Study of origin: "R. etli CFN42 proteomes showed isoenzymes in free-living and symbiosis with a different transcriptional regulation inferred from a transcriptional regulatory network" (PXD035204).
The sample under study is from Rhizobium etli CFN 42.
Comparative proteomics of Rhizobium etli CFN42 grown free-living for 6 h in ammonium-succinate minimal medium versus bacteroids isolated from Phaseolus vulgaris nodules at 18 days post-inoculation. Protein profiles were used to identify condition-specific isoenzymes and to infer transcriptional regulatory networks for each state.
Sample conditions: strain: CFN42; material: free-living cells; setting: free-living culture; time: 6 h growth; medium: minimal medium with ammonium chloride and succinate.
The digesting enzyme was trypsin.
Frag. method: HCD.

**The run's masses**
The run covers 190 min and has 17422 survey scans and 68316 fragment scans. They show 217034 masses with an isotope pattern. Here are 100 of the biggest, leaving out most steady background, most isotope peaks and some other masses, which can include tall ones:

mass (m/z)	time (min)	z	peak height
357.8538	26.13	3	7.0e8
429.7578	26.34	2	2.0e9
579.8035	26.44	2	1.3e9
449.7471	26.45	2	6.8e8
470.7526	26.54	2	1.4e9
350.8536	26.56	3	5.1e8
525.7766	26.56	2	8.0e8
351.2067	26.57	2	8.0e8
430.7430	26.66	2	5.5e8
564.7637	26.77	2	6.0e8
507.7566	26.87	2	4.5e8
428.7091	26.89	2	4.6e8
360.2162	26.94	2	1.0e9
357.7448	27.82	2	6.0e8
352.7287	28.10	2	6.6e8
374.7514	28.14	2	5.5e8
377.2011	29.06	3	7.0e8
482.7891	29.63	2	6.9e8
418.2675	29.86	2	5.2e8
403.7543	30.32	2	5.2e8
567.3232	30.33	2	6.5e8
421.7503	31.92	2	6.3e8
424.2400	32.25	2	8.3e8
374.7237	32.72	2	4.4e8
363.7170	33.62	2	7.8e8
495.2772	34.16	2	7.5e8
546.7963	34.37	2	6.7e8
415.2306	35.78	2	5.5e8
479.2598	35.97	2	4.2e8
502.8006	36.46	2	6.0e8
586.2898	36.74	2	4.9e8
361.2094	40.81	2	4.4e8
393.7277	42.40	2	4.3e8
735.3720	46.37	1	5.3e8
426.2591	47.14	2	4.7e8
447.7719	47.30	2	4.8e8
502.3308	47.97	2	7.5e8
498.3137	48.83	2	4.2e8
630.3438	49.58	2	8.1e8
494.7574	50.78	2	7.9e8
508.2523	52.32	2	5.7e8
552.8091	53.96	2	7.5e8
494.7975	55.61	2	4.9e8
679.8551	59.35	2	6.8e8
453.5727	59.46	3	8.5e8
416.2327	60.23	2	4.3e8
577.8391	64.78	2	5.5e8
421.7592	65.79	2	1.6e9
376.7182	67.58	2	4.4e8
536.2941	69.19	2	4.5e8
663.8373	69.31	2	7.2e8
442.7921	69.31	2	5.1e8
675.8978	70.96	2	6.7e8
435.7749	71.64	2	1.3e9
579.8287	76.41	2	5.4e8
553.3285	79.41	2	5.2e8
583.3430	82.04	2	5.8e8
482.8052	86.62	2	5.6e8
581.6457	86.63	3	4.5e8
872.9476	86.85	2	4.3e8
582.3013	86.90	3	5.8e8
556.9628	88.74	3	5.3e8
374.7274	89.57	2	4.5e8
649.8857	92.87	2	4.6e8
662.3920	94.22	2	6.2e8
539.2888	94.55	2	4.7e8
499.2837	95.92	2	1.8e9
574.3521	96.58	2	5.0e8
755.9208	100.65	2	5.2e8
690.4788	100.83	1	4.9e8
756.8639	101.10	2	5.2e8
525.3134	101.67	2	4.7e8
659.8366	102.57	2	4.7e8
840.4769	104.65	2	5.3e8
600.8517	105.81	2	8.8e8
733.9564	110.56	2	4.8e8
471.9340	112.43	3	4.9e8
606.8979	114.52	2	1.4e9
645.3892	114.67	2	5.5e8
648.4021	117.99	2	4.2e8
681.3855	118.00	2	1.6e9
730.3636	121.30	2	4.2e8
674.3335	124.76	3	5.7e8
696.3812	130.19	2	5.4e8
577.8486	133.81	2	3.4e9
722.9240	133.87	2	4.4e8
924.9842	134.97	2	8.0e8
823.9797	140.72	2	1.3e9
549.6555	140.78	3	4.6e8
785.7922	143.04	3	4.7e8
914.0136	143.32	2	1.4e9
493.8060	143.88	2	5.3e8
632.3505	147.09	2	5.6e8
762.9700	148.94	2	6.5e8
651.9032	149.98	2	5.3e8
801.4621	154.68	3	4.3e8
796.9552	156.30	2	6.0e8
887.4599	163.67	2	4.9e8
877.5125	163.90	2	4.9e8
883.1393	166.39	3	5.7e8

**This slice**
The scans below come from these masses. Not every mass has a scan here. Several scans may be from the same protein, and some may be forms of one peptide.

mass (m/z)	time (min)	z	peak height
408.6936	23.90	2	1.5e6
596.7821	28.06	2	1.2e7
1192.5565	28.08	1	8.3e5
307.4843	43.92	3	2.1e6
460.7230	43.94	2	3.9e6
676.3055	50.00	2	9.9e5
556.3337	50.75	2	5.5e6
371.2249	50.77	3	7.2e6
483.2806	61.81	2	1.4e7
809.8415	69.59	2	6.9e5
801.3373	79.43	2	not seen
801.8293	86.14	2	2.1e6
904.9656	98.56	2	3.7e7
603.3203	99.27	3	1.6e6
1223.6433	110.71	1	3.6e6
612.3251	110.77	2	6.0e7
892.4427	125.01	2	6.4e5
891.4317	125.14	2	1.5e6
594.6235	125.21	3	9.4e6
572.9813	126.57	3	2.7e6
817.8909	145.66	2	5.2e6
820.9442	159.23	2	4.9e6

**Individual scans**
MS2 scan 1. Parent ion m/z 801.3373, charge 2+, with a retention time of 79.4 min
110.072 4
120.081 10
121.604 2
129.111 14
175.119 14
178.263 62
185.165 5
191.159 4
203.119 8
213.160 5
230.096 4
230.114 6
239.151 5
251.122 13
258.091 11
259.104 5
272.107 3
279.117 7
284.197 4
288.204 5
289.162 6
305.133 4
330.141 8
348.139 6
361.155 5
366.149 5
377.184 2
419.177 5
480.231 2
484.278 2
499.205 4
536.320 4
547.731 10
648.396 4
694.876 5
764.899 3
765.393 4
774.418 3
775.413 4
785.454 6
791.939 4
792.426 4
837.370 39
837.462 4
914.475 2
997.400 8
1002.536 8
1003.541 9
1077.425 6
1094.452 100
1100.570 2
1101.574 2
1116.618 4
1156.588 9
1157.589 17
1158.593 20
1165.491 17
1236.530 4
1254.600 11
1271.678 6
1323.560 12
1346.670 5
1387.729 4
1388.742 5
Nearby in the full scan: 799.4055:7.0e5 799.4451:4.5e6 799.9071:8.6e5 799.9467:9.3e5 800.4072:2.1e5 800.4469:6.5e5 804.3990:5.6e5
Explained peaks: 175.12 is y1, 837.37 is y7, 997.40 is y8, 499.21 is y8 2+, 1094.45 is y9, 547.73 is y9 2+, 1165.49 is y10, 1236.53 is y11, 1323.56 is y12, 279.12 is b2, 366.15 is b3, 1077.43 is y9-NH3, 348.14 is b3-H2O, 419.18 is b4-H2O, 251.12 is a2, 230.10 is internal-PC(cam)-CO, 230.11 is internal-SAA, 258.09 is internal-PC(cam), 361.16 is internal-MSAA, 120.08 is imm. F
Shortlist:
#1 FMSAAPC(cam)PAC(cam)NGYR, probability 0.99
From: UvrABC system protein A (uvrA, Q2K8E5)

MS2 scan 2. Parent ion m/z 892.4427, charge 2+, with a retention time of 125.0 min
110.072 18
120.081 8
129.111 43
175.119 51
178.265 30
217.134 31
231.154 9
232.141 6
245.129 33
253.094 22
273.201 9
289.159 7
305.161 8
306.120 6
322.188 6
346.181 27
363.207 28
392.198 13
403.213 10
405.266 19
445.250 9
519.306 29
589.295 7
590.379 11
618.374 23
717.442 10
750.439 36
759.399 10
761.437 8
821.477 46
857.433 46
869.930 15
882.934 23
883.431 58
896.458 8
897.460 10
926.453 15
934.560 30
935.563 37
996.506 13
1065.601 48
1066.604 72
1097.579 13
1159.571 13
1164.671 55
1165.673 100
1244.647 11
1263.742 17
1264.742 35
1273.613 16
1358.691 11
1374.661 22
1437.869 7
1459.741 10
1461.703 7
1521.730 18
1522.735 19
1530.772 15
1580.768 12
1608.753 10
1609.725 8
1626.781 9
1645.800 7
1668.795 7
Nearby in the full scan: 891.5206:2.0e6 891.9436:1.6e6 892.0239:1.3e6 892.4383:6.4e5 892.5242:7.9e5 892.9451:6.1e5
Explained peaks: 175.12 is y1, 403.21 is y3, 589.30 is y4, 759.40 is y6, 896.46 is y7, 1358.69 is y11, 1459.74 is y12, 1530.77 is y13, 1645.80 is y14, 253.09 is b2, 1608.75 is b14, 306.12 is b3-H2O, 882.93 is precursor-H2O 2+, 883.43 is precursor-NH3 2+, 110.07 is imm. H, 120.08 is imm. F, 897.46 is y7 isotope
Shortlist:
#1 HDATN(deam)FSLHGLWPMR with an M+1 precursor, probability 0.50
#2 HDATNFSLHGLWPMR with an M+2 precursor, probability 0.15
#3 another sequence or form, probability 0.35
From: Probable enterobacter ribonuclease protein (RHE_CH02874, Q2K694), if the peptide is right

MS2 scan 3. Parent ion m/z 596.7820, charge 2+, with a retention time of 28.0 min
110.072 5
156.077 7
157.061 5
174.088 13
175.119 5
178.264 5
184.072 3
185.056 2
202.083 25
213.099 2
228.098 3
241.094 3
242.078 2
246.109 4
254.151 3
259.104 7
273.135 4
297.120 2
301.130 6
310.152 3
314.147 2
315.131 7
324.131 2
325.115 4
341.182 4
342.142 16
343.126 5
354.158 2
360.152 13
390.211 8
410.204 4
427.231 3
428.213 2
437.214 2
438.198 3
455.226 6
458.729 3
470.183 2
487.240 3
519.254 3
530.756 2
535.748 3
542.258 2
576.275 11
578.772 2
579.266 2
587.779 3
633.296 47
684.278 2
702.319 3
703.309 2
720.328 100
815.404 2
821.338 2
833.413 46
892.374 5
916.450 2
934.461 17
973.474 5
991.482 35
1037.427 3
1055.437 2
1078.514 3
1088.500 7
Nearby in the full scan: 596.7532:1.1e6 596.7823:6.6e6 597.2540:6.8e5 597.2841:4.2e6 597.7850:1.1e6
Explained peaks: 175.12 is y1, 390.21 is y3, 519.25 is y4, 576.28 is y5, 633.30 is y6, 720.33 is y7, 833.41 is y8, 934.46 is y9, 991.48 is y10, 1078.51 is y11, 202.08 is b2, 259.10 is b3, 360.15 is b4, 702.32 is y7-H2O, 703.31 is y7-NH3, 815.40 is y8-H2O, 916.45 is y9-H2O, 458.73 is y9-H2O 2+, 973.47 is y10-H2O, 487.24 is y10-H2O 2+, 530.76 is y11-H2O 2+, 184.07 is b2-H2O, 185.06 is b2-NH3, 241.09 is b3-H2O, 242.08 is b3-NH3, 342.14 is b4-H2O, 343.13 is b4-NH3, 455.23 is b5-H2O, 542.26 is b6-H2O, 174.09 is a2, 587.78 is precursor-H2O 2+, 228.10 is internal-SGT-H2O, 246.11 is internal-SGT
Shortlist:
#1 NSGTLSGGESQR, probability 0.99
From: UvrABC system protein A (uvrA, Q2K8E5)

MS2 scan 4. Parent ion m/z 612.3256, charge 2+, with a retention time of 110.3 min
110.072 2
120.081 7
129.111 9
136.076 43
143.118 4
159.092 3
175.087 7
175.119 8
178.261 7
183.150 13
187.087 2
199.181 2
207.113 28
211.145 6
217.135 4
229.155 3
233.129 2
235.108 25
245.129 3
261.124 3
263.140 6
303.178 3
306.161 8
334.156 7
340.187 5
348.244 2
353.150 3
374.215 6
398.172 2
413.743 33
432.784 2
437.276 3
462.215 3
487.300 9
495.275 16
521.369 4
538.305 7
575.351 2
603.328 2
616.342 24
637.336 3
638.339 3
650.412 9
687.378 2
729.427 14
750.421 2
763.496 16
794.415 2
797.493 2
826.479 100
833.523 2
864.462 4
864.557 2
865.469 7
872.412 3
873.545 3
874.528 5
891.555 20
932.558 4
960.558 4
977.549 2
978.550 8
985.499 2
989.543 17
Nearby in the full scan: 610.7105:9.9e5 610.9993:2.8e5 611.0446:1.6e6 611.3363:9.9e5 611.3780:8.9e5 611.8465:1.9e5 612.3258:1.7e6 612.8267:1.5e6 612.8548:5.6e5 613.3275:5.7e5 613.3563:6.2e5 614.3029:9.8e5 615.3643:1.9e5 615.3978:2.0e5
Explained peaks: 175.12 is y1, 303.18 is y3, 374.22 is y4, 487.30 is y5, 616.34 is y6, 729.43 is y7, 826.48 is y8, 413.74 is y8 2+, 989.54 is y9, 495.28 is y9 2+, 235.11 is b2, 398.17 is b3, 207.11 is a2, 183.15 is internal-PI-CO, 211.15 is internal-PI, 233.13 is internal-YP-CO, 261.12 is internal-YP, 340.19 is internal-PIE, 136.08 is imm. Y
Shortlist:
#1 AYYPIEIAGAR, probability 0.99
From: Dehydrogenase protein (RHE_CH00359, Q2KDA5)

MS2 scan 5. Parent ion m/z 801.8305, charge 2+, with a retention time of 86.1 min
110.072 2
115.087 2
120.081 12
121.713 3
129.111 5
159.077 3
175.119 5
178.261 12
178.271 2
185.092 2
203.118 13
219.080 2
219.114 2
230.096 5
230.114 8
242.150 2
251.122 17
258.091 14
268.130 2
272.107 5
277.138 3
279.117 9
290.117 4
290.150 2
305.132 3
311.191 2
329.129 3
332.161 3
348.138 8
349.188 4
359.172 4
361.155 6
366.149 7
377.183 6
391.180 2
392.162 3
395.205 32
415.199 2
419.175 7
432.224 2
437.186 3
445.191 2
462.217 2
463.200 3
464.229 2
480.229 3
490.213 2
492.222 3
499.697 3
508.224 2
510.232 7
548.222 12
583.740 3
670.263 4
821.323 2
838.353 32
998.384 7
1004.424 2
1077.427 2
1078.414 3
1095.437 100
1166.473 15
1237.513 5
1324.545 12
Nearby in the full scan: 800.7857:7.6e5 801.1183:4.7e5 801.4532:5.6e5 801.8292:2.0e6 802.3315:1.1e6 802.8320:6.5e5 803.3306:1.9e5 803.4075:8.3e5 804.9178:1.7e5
Against scan 1, this peptide measures about 0.99 Da heavier. The peaks in common include scan 1's b2, b3 and y1. Shifted by that mass, divided by the ion's charge: scan 1's y7 to 838.35, y8 to 998.38, y8 2+ to 499.70, y9 to 1095.44, y9 2+ to 548.22.
Explained peaks: 175.12 is y1, 395.21 is y3, 510.23 is y4, 670.26 is y5, 838.35 is y7, 998.38 is y8, 499.70 is y8 2+, 1095.44 is y9, 548.22 is y9 2+, 1166.47 is y10, 583.74 is y10 2+, 1237.51 is y11, 1324.55 is y12, 279.12 is b2, 366.15 is b3, 437.19 is b4, 508.22 is b5, 492.22 is y4-H2O, 821.32 is y7-NH3, 1078.41 is y9-NH3, 348.14 is b3-H2O, 419.18 is b4-H2O, 490.21 is b5-H2O, 251.12 is a2, 480.23 is a5, 159.08 is internal-SA, 219.08 is internal-MS, 230.10 is internal-PC(cam)-CO, 230.11 is internal-SAA, 258.09 is internal-PC(cam), 272.11 is internal-MSA-H2O, 290.12 is internal-MSA, 329.13 is internal-APC(cam), 361.16 is internal-MSAA, 120.08 is imm. F
Shortlist:
#1 FMSAAPC(cam)PAC(cam)N(deam)GYR, probability 0.99
From: UvrABC system protein A (uvrA, Q2K8E5)

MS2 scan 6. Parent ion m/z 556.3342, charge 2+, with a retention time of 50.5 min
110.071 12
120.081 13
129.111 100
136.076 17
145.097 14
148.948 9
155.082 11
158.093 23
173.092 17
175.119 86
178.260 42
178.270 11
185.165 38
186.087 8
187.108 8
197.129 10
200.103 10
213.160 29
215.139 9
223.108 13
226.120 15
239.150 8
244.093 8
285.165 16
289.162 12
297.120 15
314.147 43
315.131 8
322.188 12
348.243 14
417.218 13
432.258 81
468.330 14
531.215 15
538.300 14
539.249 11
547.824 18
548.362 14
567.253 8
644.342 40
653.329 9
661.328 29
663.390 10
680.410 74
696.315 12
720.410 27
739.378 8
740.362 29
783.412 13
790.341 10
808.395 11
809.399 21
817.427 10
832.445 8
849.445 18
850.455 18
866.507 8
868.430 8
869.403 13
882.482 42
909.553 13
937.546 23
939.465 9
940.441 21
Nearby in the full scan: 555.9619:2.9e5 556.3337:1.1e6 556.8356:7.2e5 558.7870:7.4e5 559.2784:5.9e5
Explained peaks: 175.12 is y1, 432.26 is y4, 644.34 is y6, 213.16 is b2, 468.33 is b4, 680.41 is b6, 866.51 is b8, 937.55 is b9, 158.09 is y1-NH3, 783.41 is y7-NH3, 882.48 is y8-NH3, 548.36 is b5-NH3, 663.39 is b6-NH3, 185.17 is a2, 909.55 is a9, 547.82 is precursor-NH3 2+
Shortlist:
#1 IVVRPDVSAR, probability 0.98
From: UvrABC system protein A (uvrA, Q2K8E5)

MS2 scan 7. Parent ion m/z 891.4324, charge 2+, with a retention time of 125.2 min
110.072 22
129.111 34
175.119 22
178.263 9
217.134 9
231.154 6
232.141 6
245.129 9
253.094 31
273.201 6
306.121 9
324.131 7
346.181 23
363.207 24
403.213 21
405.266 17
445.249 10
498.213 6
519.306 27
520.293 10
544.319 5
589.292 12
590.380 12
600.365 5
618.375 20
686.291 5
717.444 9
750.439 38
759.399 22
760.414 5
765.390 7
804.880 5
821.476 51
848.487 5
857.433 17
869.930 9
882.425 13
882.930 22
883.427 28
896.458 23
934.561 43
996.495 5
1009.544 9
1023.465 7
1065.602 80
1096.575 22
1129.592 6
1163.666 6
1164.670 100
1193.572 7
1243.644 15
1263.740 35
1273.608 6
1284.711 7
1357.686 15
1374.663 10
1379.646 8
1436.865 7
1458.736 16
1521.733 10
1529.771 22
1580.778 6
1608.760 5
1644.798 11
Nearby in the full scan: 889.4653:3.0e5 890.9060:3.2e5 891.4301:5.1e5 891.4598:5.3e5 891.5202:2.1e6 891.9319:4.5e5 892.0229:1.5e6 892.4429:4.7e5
Explained peaks: 175.12 is y1, 403.21 is y3, 589.29 is y4, 759.40 is y6, 896.46 is y7, 1009.54 is y8, 1096.58 is y9, 1243.64 is y10, 1357.69 is y11, 1458.74 is y12, 1529.77 is y13, 765.39 is y13 2+, 1644.80 is y14, 253.09 is b2, 324.13 is b3, 686.29 is b6, 1023.47 is b9, 1193.57 is b11, 1379.65 is b12, 306.12 is b3-H2O, 882.43 is precursor-H2O 2+, 110.07 is imm. H, 882.93 is precursor-H2O 2+ isotope, 883.43 is precursor-H2O 2+ 2nd isotope
Shortlist:
#1 HDATNFSLHGLWPMR, probability 0.99
From: Probable enterobacter ribonuclease protein (RHE_CH02874, Q2K694)

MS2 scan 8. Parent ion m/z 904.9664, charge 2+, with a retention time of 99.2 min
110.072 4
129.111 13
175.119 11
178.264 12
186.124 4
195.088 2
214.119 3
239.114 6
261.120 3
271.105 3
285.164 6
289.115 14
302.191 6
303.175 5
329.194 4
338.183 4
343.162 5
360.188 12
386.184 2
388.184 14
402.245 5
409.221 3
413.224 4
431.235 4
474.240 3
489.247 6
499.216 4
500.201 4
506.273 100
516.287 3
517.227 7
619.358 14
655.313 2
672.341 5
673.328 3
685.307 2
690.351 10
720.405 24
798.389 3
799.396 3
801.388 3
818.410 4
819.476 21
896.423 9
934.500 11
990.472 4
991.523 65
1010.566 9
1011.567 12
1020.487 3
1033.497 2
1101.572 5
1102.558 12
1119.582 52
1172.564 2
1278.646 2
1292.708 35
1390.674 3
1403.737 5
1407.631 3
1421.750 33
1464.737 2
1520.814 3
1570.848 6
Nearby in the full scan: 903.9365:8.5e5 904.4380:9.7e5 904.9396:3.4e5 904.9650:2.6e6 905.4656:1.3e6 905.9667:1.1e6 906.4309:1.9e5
Explained peaks: none made
Shortlist: unknown

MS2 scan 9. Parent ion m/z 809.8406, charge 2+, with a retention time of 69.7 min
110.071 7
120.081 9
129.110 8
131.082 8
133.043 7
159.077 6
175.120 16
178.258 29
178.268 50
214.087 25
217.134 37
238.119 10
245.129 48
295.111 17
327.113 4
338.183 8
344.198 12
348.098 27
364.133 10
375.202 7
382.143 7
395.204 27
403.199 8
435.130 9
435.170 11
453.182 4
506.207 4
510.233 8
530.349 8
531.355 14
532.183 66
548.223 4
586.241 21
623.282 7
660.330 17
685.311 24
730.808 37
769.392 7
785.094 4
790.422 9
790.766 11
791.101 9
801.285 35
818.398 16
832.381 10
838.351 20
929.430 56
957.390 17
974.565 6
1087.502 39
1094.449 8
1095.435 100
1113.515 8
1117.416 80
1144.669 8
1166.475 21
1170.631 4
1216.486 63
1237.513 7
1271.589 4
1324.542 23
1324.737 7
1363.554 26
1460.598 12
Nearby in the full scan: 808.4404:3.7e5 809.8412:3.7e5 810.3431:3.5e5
Relative to scan 5, this peptide measures about 16.02 Da heavier. Shared peaks include that scan's y3, y4, y7, y9, y9 2+, y10, y11 and y12.
Explained peaks: 175.12 is y1, 338.18 is y2, 395.20 is y3, 510.23 is y4, 838.35 is y7, 1095.44 is y9, 548.22 is y9 2+, 1166.48 is y10, 1237.51 is y11, 1324.54 is y12, 295.11 is b2, 382.14 is b3, 453.18 is b4, 364.13 is b3-H2O, 435.17 is b4-H2O, 506.21 is b5-H2O, 120.08 is imm. F, 133.04 is imm. C(cam)
Shortlist:
#1 FM(ox)SAAPC(cam)PAC(cam)N(deam)GYR, probability 0.70
#2 another sequence or form, probability 0.30
From: UvrABC system protein A (uvrA, Q2K8E5), if the peptide is right

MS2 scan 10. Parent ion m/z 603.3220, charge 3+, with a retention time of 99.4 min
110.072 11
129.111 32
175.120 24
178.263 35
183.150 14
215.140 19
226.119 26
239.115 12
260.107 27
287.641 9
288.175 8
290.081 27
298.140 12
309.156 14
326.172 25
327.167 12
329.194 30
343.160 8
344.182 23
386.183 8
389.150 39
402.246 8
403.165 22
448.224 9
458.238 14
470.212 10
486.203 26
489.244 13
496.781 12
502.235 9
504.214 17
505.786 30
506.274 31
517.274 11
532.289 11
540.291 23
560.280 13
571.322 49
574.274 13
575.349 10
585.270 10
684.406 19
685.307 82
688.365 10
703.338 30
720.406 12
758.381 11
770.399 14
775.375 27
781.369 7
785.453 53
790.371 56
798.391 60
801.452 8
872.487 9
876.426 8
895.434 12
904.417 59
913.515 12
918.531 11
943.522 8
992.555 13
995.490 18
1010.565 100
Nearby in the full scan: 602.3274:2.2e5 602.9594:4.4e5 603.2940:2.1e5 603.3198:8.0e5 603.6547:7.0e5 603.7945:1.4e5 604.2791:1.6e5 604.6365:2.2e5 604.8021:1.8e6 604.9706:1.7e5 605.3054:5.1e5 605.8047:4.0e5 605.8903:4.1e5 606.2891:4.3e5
Explained peaks: 175.12 is y1, 329.19 is y3, 458.24 is y4, 571.32 is y5, 684.41 is y6, 785.45 is y7, 913.52 is y8, 1010.57 is y9, 505.79 is y9 2+, 239.12 is b2, 386.18 is b3, 685.31 is b6, 343.16 is b6 2+, 798.39 is b7, 448.22 is b8 2+, 992.56 is y9-H2O, 496.78 is y9-H2O 2+, 781.37 is b7-NH3, 770.40 is a7, 215.14 is internal-TI, 226.12 is internal-PQ, 309.16 is internal-PQT-H2O, 327.17 is internal-PQT, 110.07 is imm. H
Shortlist:
#1 THFGNQIPQTIIEPGR, probability 0.99
From: ornithine decarboxylase (RHE_CH03629, Q2K452)
Probably mixed in: RFDIAGDELSGEDQVR, charge 3, m/z 602.96; its peaks: 402.25 is y3, 517.27 is y4, 532.29 is b4, 703.34 is y6, 775.38 is b7, 790.37 is y7, 904.42 is b8

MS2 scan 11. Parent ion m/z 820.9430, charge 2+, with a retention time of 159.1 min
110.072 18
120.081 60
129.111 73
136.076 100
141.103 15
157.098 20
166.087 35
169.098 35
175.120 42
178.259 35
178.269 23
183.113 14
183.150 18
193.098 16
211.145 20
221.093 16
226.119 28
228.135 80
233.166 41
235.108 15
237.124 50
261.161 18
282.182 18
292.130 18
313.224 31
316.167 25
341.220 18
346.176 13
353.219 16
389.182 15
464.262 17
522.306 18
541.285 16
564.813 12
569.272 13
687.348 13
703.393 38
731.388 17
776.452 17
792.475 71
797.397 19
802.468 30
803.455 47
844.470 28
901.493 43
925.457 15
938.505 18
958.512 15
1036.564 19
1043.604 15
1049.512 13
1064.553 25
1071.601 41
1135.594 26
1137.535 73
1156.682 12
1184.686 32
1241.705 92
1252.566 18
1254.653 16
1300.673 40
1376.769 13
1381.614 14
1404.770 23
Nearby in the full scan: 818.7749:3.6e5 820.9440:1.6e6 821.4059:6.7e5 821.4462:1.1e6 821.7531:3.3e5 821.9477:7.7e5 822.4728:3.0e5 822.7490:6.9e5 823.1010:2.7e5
Explained peaks: 166.09 is y1, 237.12 is y2, 938.51 is y9, 1300.67 is y12, 157.10 is b2, 228.14 is b3, 341.22 is b4, 703.39 is b7, 901.49 is b9, 958.51 is b10, 1071.60 is b11, 1184.69 is b12, 1241.71 is b13, 1404.77 is b14, 313.22 is a4, 1043.60 is a11, 1156.68 is a12, 1376.77 is a14, 282.18 is internal-ALP, 292.13 is internal-GYA, 110.07 is imm. H, 120.08 is imm. F, 136.08 is imm. Y
Shortlist:
#1 VGALPQHPTGLLGYAF, probability 0.99
From: Dehydrogenase protein (RHE_CH00359, Q2KDA5)

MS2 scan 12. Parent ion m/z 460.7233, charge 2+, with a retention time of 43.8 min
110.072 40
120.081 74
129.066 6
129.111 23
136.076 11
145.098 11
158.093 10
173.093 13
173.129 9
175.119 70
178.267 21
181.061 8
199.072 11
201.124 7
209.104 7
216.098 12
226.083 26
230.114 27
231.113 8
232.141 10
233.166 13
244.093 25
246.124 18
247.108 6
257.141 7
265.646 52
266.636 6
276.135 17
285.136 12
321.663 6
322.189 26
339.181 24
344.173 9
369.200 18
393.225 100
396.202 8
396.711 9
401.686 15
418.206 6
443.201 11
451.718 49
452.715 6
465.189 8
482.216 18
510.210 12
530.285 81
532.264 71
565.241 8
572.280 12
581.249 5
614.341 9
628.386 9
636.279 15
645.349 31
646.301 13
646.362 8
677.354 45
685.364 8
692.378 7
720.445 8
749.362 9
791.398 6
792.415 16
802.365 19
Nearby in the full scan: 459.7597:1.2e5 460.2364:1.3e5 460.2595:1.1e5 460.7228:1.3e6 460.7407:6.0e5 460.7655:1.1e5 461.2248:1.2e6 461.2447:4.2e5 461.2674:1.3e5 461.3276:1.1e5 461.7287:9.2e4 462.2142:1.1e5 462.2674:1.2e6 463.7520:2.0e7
Explained peaks: 175.12 is y1, 322.19 is y2, 393.23 is y3, 530.29 is y4, 265.65 is y4 2+, 677.35 is y5, 339.18 is y5 2+, 791.40 is y6, 396.20 is y6 2+, 244.09 is b2, 158.09 is y1-NH3, 226.08 is b2-H2O, 510.21 is b4-H2O, 581.25 is b5-H2O, 216.10 is a2, 451.72 is precursor-H2O 2+, 209.10 is internal-HA, 257.14 is internal-FH-CO, 285.14 is internal-FH, 110.07 is imm. H, 120.08 is imm. F
Shortlist:
#1 ENFHAFR, probability 0.99
From: ornithine decarboxylase (RHE_CH03629, Q2K452)

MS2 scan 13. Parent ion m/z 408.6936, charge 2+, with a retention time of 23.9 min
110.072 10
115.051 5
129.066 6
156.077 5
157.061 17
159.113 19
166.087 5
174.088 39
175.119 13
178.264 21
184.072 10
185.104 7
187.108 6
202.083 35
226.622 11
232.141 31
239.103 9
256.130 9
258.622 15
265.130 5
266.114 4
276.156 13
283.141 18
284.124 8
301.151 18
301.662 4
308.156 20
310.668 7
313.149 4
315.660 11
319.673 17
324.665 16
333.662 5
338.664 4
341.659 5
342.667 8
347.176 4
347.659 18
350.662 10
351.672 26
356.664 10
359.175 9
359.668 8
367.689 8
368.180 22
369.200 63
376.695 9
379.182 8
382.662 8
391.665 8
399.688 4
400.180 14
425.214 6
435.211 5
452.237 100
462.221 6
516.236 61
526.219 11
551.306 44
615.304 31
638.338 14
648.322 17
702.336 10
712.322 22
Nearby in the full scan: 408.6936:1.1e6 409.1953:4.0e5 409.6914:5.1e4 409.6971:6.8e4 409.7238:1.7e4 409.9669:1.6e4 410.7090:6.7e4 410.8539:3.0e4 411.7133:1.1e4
Explained peaks: 175.12 is y1, 232.14 is y2, 369.20 is y3, 516.24 is y4, 258.62 is y4 2+, 615.30 is y5, 308.16 is y5 2+, 702.34 is y6, 351.67 is y6 2+, 202.08 is b2, 301.15 is b3, 452.24 is y4-CH4SO, 226.62 is y4-CH4SO 2+, 551.31 is y5-CH4SO, 276.16 is y5-CH4SO 2+, 638.34 is y6-CH4SO, 319.67 is y6-CH4SO 2+, 342.67 is y6-H2O 2+, 184.07 is b2-H2O, 283.14 is b3-H2O, 284.12 is b3-NH3, 174.09 is a2, 376.70 is precursor-CH4SO 2+, 399.69 is precursor-H2O 2+, 400.18 is precursor-NH3 2+, 159.11 is internal-SV-CO, 187.11 is internal-SV, 110.07 is imm. H
Shortlist:
#1 NSVM(ox)HGR, probability 0.99
From: Hypothetical conserved protein (RHE_PE00189, Q2K0H8)

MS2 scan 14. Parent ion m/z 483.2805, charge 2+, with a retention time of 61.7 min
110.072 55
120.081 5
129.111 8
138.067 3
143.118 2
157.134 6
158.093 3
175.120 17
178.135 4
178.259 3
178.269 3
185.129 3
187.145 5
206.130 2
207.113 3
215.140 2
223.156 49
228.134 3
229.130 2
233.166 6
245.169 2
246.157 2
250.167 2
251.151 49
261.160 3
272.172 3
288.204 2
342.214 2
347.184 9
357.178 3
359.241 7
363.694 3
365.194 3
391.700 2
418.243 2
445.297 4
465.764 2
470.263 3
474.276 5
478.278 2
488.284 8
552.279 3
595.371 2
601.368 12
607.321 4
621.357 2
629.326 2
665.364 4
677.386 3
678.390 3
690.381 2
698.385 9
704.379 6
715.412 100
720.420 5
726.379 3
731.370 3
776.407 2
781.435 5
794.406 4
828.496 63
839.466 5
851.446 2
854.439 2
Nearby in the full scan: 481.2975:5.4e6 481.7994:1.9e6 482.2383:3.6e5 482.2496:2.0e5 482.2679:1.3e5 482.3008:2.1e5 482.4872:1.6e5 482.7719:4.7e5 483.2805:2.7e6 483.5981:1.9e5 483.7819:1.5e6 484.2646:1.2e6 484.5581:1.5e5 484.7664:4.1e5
Explained peaks: 175.12 is y1, 246.16 is y2, 359.24 is y3, 488.28 is y4, 601.37 is y5, 715.41 is y6, 828.50 is y7, 251.15 is b2, 365.19 is b3, 478.28 is b4, 607.32 is b5, 158.09 is y1-NH3, 229.13 is y2-NH3, 342.21 is y3-NH3, 698.39 is y6-NH3, 347.18 is b3-H2O, 223.16 is a2, 474.28 is precursor-H2O 2+, 157.13 is internal-LA-CO, 185.13 is internal-LA, 228.13 is internal-LN, 357.18 is internal-NIE, 470.26 is internal-LNIE, 110.07 is imm. H
Shortlist:
#1 HLNIELAR, probability 0.99
From: Dehydrogenase protein (RHE_CH00359, Q2KDA5)

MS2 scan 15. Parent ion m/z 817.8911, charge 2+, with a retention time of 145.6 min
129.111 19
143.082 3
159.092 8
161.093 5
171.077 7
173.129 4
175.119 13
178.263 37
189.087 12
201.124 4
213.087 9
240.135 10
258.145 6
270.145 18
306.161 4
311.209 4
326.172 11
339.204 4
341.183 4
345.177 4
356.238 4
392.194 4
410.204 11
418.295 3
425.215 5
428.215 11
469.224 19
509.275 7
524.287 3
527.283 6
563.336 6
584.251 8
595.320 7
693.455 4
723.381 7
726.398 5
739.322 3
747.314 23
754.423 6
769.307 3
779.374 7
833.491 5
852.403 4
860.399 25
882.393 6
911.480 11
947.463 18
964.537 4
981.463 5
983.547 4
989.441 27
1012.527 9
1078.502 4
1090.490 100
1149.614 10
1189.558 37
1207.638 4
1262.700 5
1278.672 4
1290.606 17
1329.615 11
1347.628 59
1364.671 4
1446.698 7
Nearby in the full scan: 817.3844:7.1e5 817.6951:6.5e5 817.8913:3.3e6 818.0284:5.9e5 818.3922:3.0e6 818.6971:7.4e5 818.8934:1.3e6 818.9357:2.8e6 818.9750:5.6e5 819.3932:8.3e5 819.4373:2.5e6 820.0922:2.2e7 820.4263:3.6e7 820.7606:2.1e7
Explained peaks: 175.12 is y1, 306.16 is y2, 469.22 is y3, 584.25 is y4, 747.31 is y5, 860.40 is y6, 989.44 is y7, 1090.49 is y8, 1189.56 is y9, 1290.61 is y10, 1347.63 is y11, 1446.70 is y12, 189.09 is b2, 345.18 is b4, 1329.62 is b12, 171.08 is b2-H2O, 270.15 is b3-H2O, 428.22 is b5-H2O, 527.28 is b6-H2O, 161.09 is a2, 173.13 is internal-TV-CO, 201.12 is internal-TV, 240.14 is internal-TVG-H2O, 258.15 is internal-TVG
Shortlist:
#1 STVGTVTEIYDYMR, probability 0.99
From: UvrABC system protein A (uvrA, Q2K8E5)

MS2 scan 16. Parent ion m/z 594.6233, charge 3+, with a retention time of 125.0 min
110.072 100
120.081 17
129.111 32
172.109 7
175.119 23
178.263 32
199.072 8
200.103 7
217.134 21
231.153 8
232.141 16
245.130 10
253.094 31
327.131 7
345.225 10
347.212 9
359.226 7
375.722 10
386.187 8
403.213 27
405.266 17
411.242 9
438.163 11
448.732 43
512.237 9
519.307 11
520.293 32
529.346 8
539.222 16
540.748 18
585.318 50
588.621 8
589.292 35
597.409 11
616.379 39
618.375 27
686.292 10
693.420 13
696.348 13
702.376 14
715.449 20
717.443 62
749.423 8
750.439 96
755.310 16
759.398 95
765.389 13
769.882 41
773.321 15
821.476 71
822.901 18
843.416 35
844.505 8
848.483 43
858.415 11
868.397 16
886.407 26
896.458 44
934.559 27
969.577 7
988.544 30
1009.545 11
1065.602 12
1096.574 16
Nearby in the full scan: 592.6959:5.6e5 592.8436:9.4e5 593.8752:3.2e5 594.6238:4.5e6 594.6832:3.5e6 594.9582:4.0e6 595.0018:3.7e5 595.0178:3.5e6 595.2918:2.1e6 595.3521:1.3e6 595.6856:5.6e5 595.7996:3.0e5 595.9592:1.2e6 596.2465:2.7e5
The same neutral mass as scan 7, in a different charge state and at about the same time. Shared peaks include that scan's y1, y3, y4, y6, y7, y8, y9 and y13 2+.
Explained peaks: 175.12 is y1, 403.21 is y3, 589.29 is y4, 702.38 is y5, 759.40 is y6, 896.46 is y7, 448.73 is y7 2+, 1009.55 is y8, 1096.57 is y9, 765.39 is y13 2+, 822.90 is y14 2+, 253.09 is b2, 539.22 is b5, 686.29 is b6, 773.32 is b7, 886.41 is b8, 512.24 is b9 2+, 540.75 is b10 2+, 386.19 is y3-NH3, 755.31 is b7-H2O, 868.40 is b8-H2O, 858.42 is a8, 588.62 is precursor-H2O 3+, 110.07 is imm. H, 120.08 is imm. F
Shortlist:
#1 HDATNFSLHGLWPMR, probability 0.99
From: Probable enterobacter ribonuclease protein (RHE_CH02874, Q2K694)

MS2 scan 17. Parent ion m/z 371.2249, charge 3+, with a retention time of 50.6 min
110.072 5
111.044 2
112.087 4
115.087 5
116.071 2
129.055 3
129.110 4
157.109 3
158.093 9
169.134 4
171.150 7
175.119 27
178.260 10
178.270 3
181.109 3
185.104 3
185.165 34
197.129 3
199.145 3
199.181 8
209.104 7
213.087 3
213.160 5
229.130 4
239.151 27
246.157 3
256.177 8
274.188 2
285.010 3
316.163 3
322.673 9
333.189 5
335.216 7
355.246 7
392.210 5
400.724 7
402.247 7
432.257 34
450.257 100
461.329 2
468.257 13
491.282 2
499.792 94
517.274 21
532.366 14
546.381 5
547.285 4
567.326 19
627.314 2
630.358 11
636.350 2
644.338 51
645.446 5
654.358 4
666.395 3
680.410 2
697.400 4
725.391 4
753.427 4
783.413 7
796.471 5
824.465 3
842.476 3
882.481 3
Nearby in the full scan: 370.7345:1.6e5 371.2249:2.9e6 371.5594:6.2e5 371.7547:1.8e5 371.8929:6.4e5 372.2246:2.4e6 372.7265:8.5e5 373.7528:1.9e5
Same neutral mass as scan 6, at another charge and at about the same time. Shared peaks include scan 6's b2, b6, y1, y4 and y6.
Explained peaks: 175.12 is y1, 246.16 is y2, 333.19 is y3, 432.26 is y4, 547.29 is y5, 644.34 is y6, 322.67 is y6 2+, 400.72 is y7 2+, 450.26 is y8 2+, 499.79 is y9 2+, 213.16 is b2, 680.41 is b6, 157.11 is y1-H2O, 158.09 is y1-NH3, 229.13 is y2-NH3, 316.16 is y3-NH3, 627.31 is y6-NH3, 783.41 is y7-NH3, 392.21 is y7-NH3 2+, 882.48 is y8-NH3, 491.28 is y9-NH3 2+, 274.19 is b5-H2O 2+, 185.17 is a2, 171.15 is internal-VV-CO, 199.15 is internal-VV, 213.09 is internal-PD, 256.18 is internal-VR, 355.25 is internal-VVR, 468.26 is internal-VRPD, 112.09 is imm. R-NH3
Shortlist:
#1 IVVRPDVSAR, probability 0.99
From: UvrABC system protein A (uvrA, Q2K8E5)

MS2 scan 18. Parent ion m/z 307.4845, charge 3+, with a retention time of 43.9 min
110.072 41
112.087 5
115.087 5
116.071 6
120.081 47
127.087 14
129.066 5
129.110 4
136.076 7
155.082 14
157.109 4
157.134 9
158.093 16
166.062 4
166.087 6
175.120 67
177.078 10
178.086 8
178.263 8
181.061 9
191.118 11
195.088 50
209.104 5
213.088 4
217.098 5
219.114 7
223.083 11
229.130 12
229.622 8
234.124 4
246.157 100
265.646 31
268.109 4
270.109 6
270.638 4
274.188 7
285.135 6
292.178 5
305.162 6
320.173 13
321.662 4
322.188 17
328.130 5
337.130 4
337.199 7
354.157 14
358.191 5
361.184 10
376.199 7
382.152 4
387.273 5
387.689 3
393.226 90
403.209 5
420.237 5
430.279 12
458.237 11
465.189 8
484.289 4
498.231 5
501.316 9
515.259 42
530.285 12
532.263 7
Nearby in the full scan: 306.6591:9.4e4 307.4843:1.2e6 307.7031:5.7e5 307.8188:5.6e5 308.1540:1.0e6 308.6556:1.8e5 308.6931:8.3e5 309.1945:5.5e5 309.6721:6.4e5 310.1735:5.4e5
Same neutral mass as scan 12, at another charge and at about the same time. The peaks in common include scan 12's y1, y2, y3, y4 and y4 2+.
Explained peaks: 175.12 is y1, 322.19 is y2, 393.23 is y3, 530.29 is y4, 265.65 is y4 2+, 157.11 is y1-H2O, 158.09 is y1-NH3, 305.16 is y2-NH3, 376.20 is y3-NH3, 387.69 is y6-NH3 2+, 110.07 is imm. H, 112.09 is imm. R-NH3, 120.08 is imm. F
Shortlist:
#1 ENFHAFR, probability 0.95
From: ornithine decarboxylase (RHE_CH03629, Q2K452)

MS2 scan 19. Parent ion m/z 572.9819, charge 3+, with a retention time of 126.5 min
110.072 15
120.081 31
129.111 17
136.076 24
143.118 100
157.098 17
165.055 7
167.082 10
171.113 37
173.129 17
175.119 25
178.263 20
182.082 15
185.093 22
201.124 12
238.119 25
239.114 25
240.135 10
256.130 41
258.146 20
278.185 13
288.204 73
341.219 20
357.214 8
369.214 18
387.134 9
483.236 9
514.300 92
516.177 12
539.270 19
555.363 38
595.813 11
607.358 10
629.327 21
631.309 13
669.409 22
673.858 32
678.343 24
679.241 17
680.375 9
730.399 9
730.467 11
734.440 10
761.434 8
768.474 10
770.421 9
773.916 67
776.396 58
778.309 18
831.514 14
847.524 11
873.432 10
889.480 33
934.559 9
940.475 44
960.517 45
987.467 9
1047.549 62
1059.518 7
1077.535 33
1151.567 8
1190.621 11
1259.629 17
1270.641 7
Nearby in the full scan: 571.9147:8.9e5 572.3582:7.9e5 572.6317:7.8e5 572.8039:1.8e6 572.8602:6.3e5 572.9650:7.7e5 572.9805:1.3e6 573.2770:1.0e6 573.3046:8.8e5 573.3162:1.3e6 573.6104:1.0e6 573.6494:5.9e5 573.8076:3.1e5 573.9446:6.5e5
Explained peaks: 175.12 is y1, 288.20 is y2, 678.34 is y6, 940.48 is y8, 1077.54 is y9, 539.27 is y9 2+, 1190.62 is y10, 595.81 is y10 2+, 673.86 is y12 2+, 730.40 is y13 2+, 773.92 is y14 2+, 171.11 is b2, 258.15 is b3, 1059.52 is y9-H2O, 240.14 is b3-H2O, 143.12 is a2, 357.21 is internal-VSLG, 110.07 is imm. H, 136.08 is imm. Y
Shortlist:
#1 AVSLGVLHYVSSTDIR, probability 0.99
From: Hypothetical conserved protein (RHE_PE00189, Q2K0H8)

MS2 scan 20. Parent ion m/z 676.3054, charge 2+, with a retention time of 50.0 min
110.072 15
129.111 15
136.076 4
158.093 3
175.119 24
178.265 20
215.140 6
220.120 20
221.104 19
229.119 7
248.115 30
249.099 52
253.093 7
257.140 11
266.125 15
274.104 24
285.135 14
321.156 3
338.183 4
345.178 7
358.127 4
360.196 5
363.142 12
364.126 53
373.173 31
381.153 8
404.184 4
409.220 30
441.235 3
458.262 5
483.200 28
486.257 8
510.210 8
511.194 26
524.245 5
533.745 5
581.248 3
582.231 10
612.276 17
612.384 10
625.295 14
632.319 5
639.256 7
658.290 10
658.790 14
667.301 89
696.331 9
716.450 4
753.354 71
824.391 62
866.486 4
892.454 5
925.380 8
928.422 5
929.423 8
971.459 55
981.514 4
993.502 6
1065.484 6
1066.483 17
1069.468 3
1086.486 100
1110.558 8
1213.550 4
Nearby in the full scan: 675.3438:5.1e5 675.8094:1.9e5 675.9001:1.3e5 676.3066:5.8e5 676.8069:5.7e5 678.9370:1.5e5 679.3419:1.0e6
Explained peaks: 175.12 is y1, 338.18 is y2, 409.22 is y3, 524.25 is y4, 625.30 is y5, 696.33 is y6, 753.35 is y7, 824.39 is y8, 971.46 is y9, 1086.49 is y10, 612.28 is y11 2+, 266.13 is b2, 381.15 is b3, 158.09 is y1-NH3, 321.16 is y2-NH3, 404.18 is y8-NH3 2+, 1069.47 is y10-NH3, 248.12 is b2-H2O, 249.10 is b2-NH3, 363.14 is b3-H2O, 364.13 is b3-NH3, 510.21 is b4-H2O, 511.19 is b4-NH3, 581.25 is b5-H2O, 582.23 is b5-NH3, 639.26 is b6-NH3, 925.38 is b9-H2O, 667.30 is precursor-H2O 2+, 253.09 is internal-HD, 110.07 is imm. H, 136.08 is imm. Y
Shortlist:
#1 QHDFAGATDAYR, probability 0.99
From: Hypothetical conserved protein (RHE_PE00189, Q2K0H8)

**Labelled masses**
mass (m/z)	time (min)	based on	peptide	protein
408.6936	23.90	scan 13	NSVM(ox)HGR	Hypothetical conserved protein (Q2K0H8)
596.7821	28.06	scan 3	NSGTLSGGESQR	uvrA
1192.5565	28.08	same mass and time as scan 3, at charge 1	NSGTLSGGESQR	uvrA
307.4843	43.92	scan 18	ENFHAFR	ornithine decarboxylase (Q2K452)
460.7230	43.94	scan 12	ENFHAFR	ornithine decarboxylase (Q2K452)
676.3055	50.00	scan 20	QHDFAGATDAYR	Hypothetical conserved protein (Q2K0H8)
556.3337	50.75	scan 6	IVVRPDVSAR	uvrA
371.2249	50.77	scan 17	IVVRPDVSAR	uvrA
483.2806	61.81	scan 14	HLNIELAR	Dehydrogenase protein (Q2KDA5)
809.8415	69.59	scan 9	FM(ox)SAAPC(cam)PAC(cam)N(deam)GYR (uncertain)	uvrA, if the peptide is right
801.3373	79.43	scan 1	FMSAAPC(cam)PAC(cam)NGYR	uvrA
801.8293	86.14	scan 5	FMSAAPC(cam)PAC(cam)N(deam)GYR	uvrA
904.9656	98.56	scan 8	unknown	-
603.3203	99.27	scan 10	THFGNQIPQTIIEPGR	ornithine decarboxylase (Q2K452)
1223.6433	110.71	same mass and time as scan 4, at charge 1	AYYPIEIAGAR	Dehydrogenase protein (Q2KDA5)
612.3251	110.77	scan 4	AYYPIEIAGAR	Dehydrogenase protein (Q2KDA5)
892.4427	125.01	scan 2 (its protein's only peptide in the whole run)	HDATN(deam)FSLHGLWPMR with an M+1 precursor (uncertain)	Probable enterobacter ribonuclease protein (Q2K694), if the peptide is right (rests on one peptide)
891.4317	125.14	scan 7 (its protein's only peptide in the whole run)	HDATNFSLHGLWPMR	Probable enterobacter ribonuclease protein (Q2K694) (rests on one peptide)
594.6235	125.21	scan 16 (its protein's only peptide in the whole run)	HDATNFSLHGLWPMR	Probable enterobacter ribonuclease protein (Q2K694) (rests on one peptide)
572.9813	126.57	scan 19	AVSLGVLHYVSSTDIR	Hypothetical conserved protein (Q2K0H8)
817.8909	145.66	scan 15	STVGTVTEIYDYMR	uvrA
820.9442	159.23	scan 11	VGALPQHPTGLLGYAF	Dehydrogenase protein (Q2KDA5)

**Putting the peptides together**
- Scans 1, 3, 5, 6, 15 and 17: 4 peptides of UvrABC system protein A (uvrA, Q2K8E5). These scans cover residues 99-112, 210-219, 420-433 and 505-516 of its 973 residues. Scan 9 may belong here too.
- Scans 4, 11 and 14: 3 peptides of Dehydrogenase protein (RHE_CH00359, Q2KDA5). These scans cover residues 73-80, 145-160 and 293-303 of its 360 residues.
- Scans 10, 12 and 18: 2 peptides of ornithine decarboxylase (RHE_CH03629, Q2K452). These scans cover residues 158-164 and 370-385 of its 506 residues.
- Scans 13, 19 and 20: 3 peptides of Hypothetical conserved protein (RHE_PE00189, Q2K0H8). These scans cover residues 137-143, 465-480 and 616-627 of its 878 residues.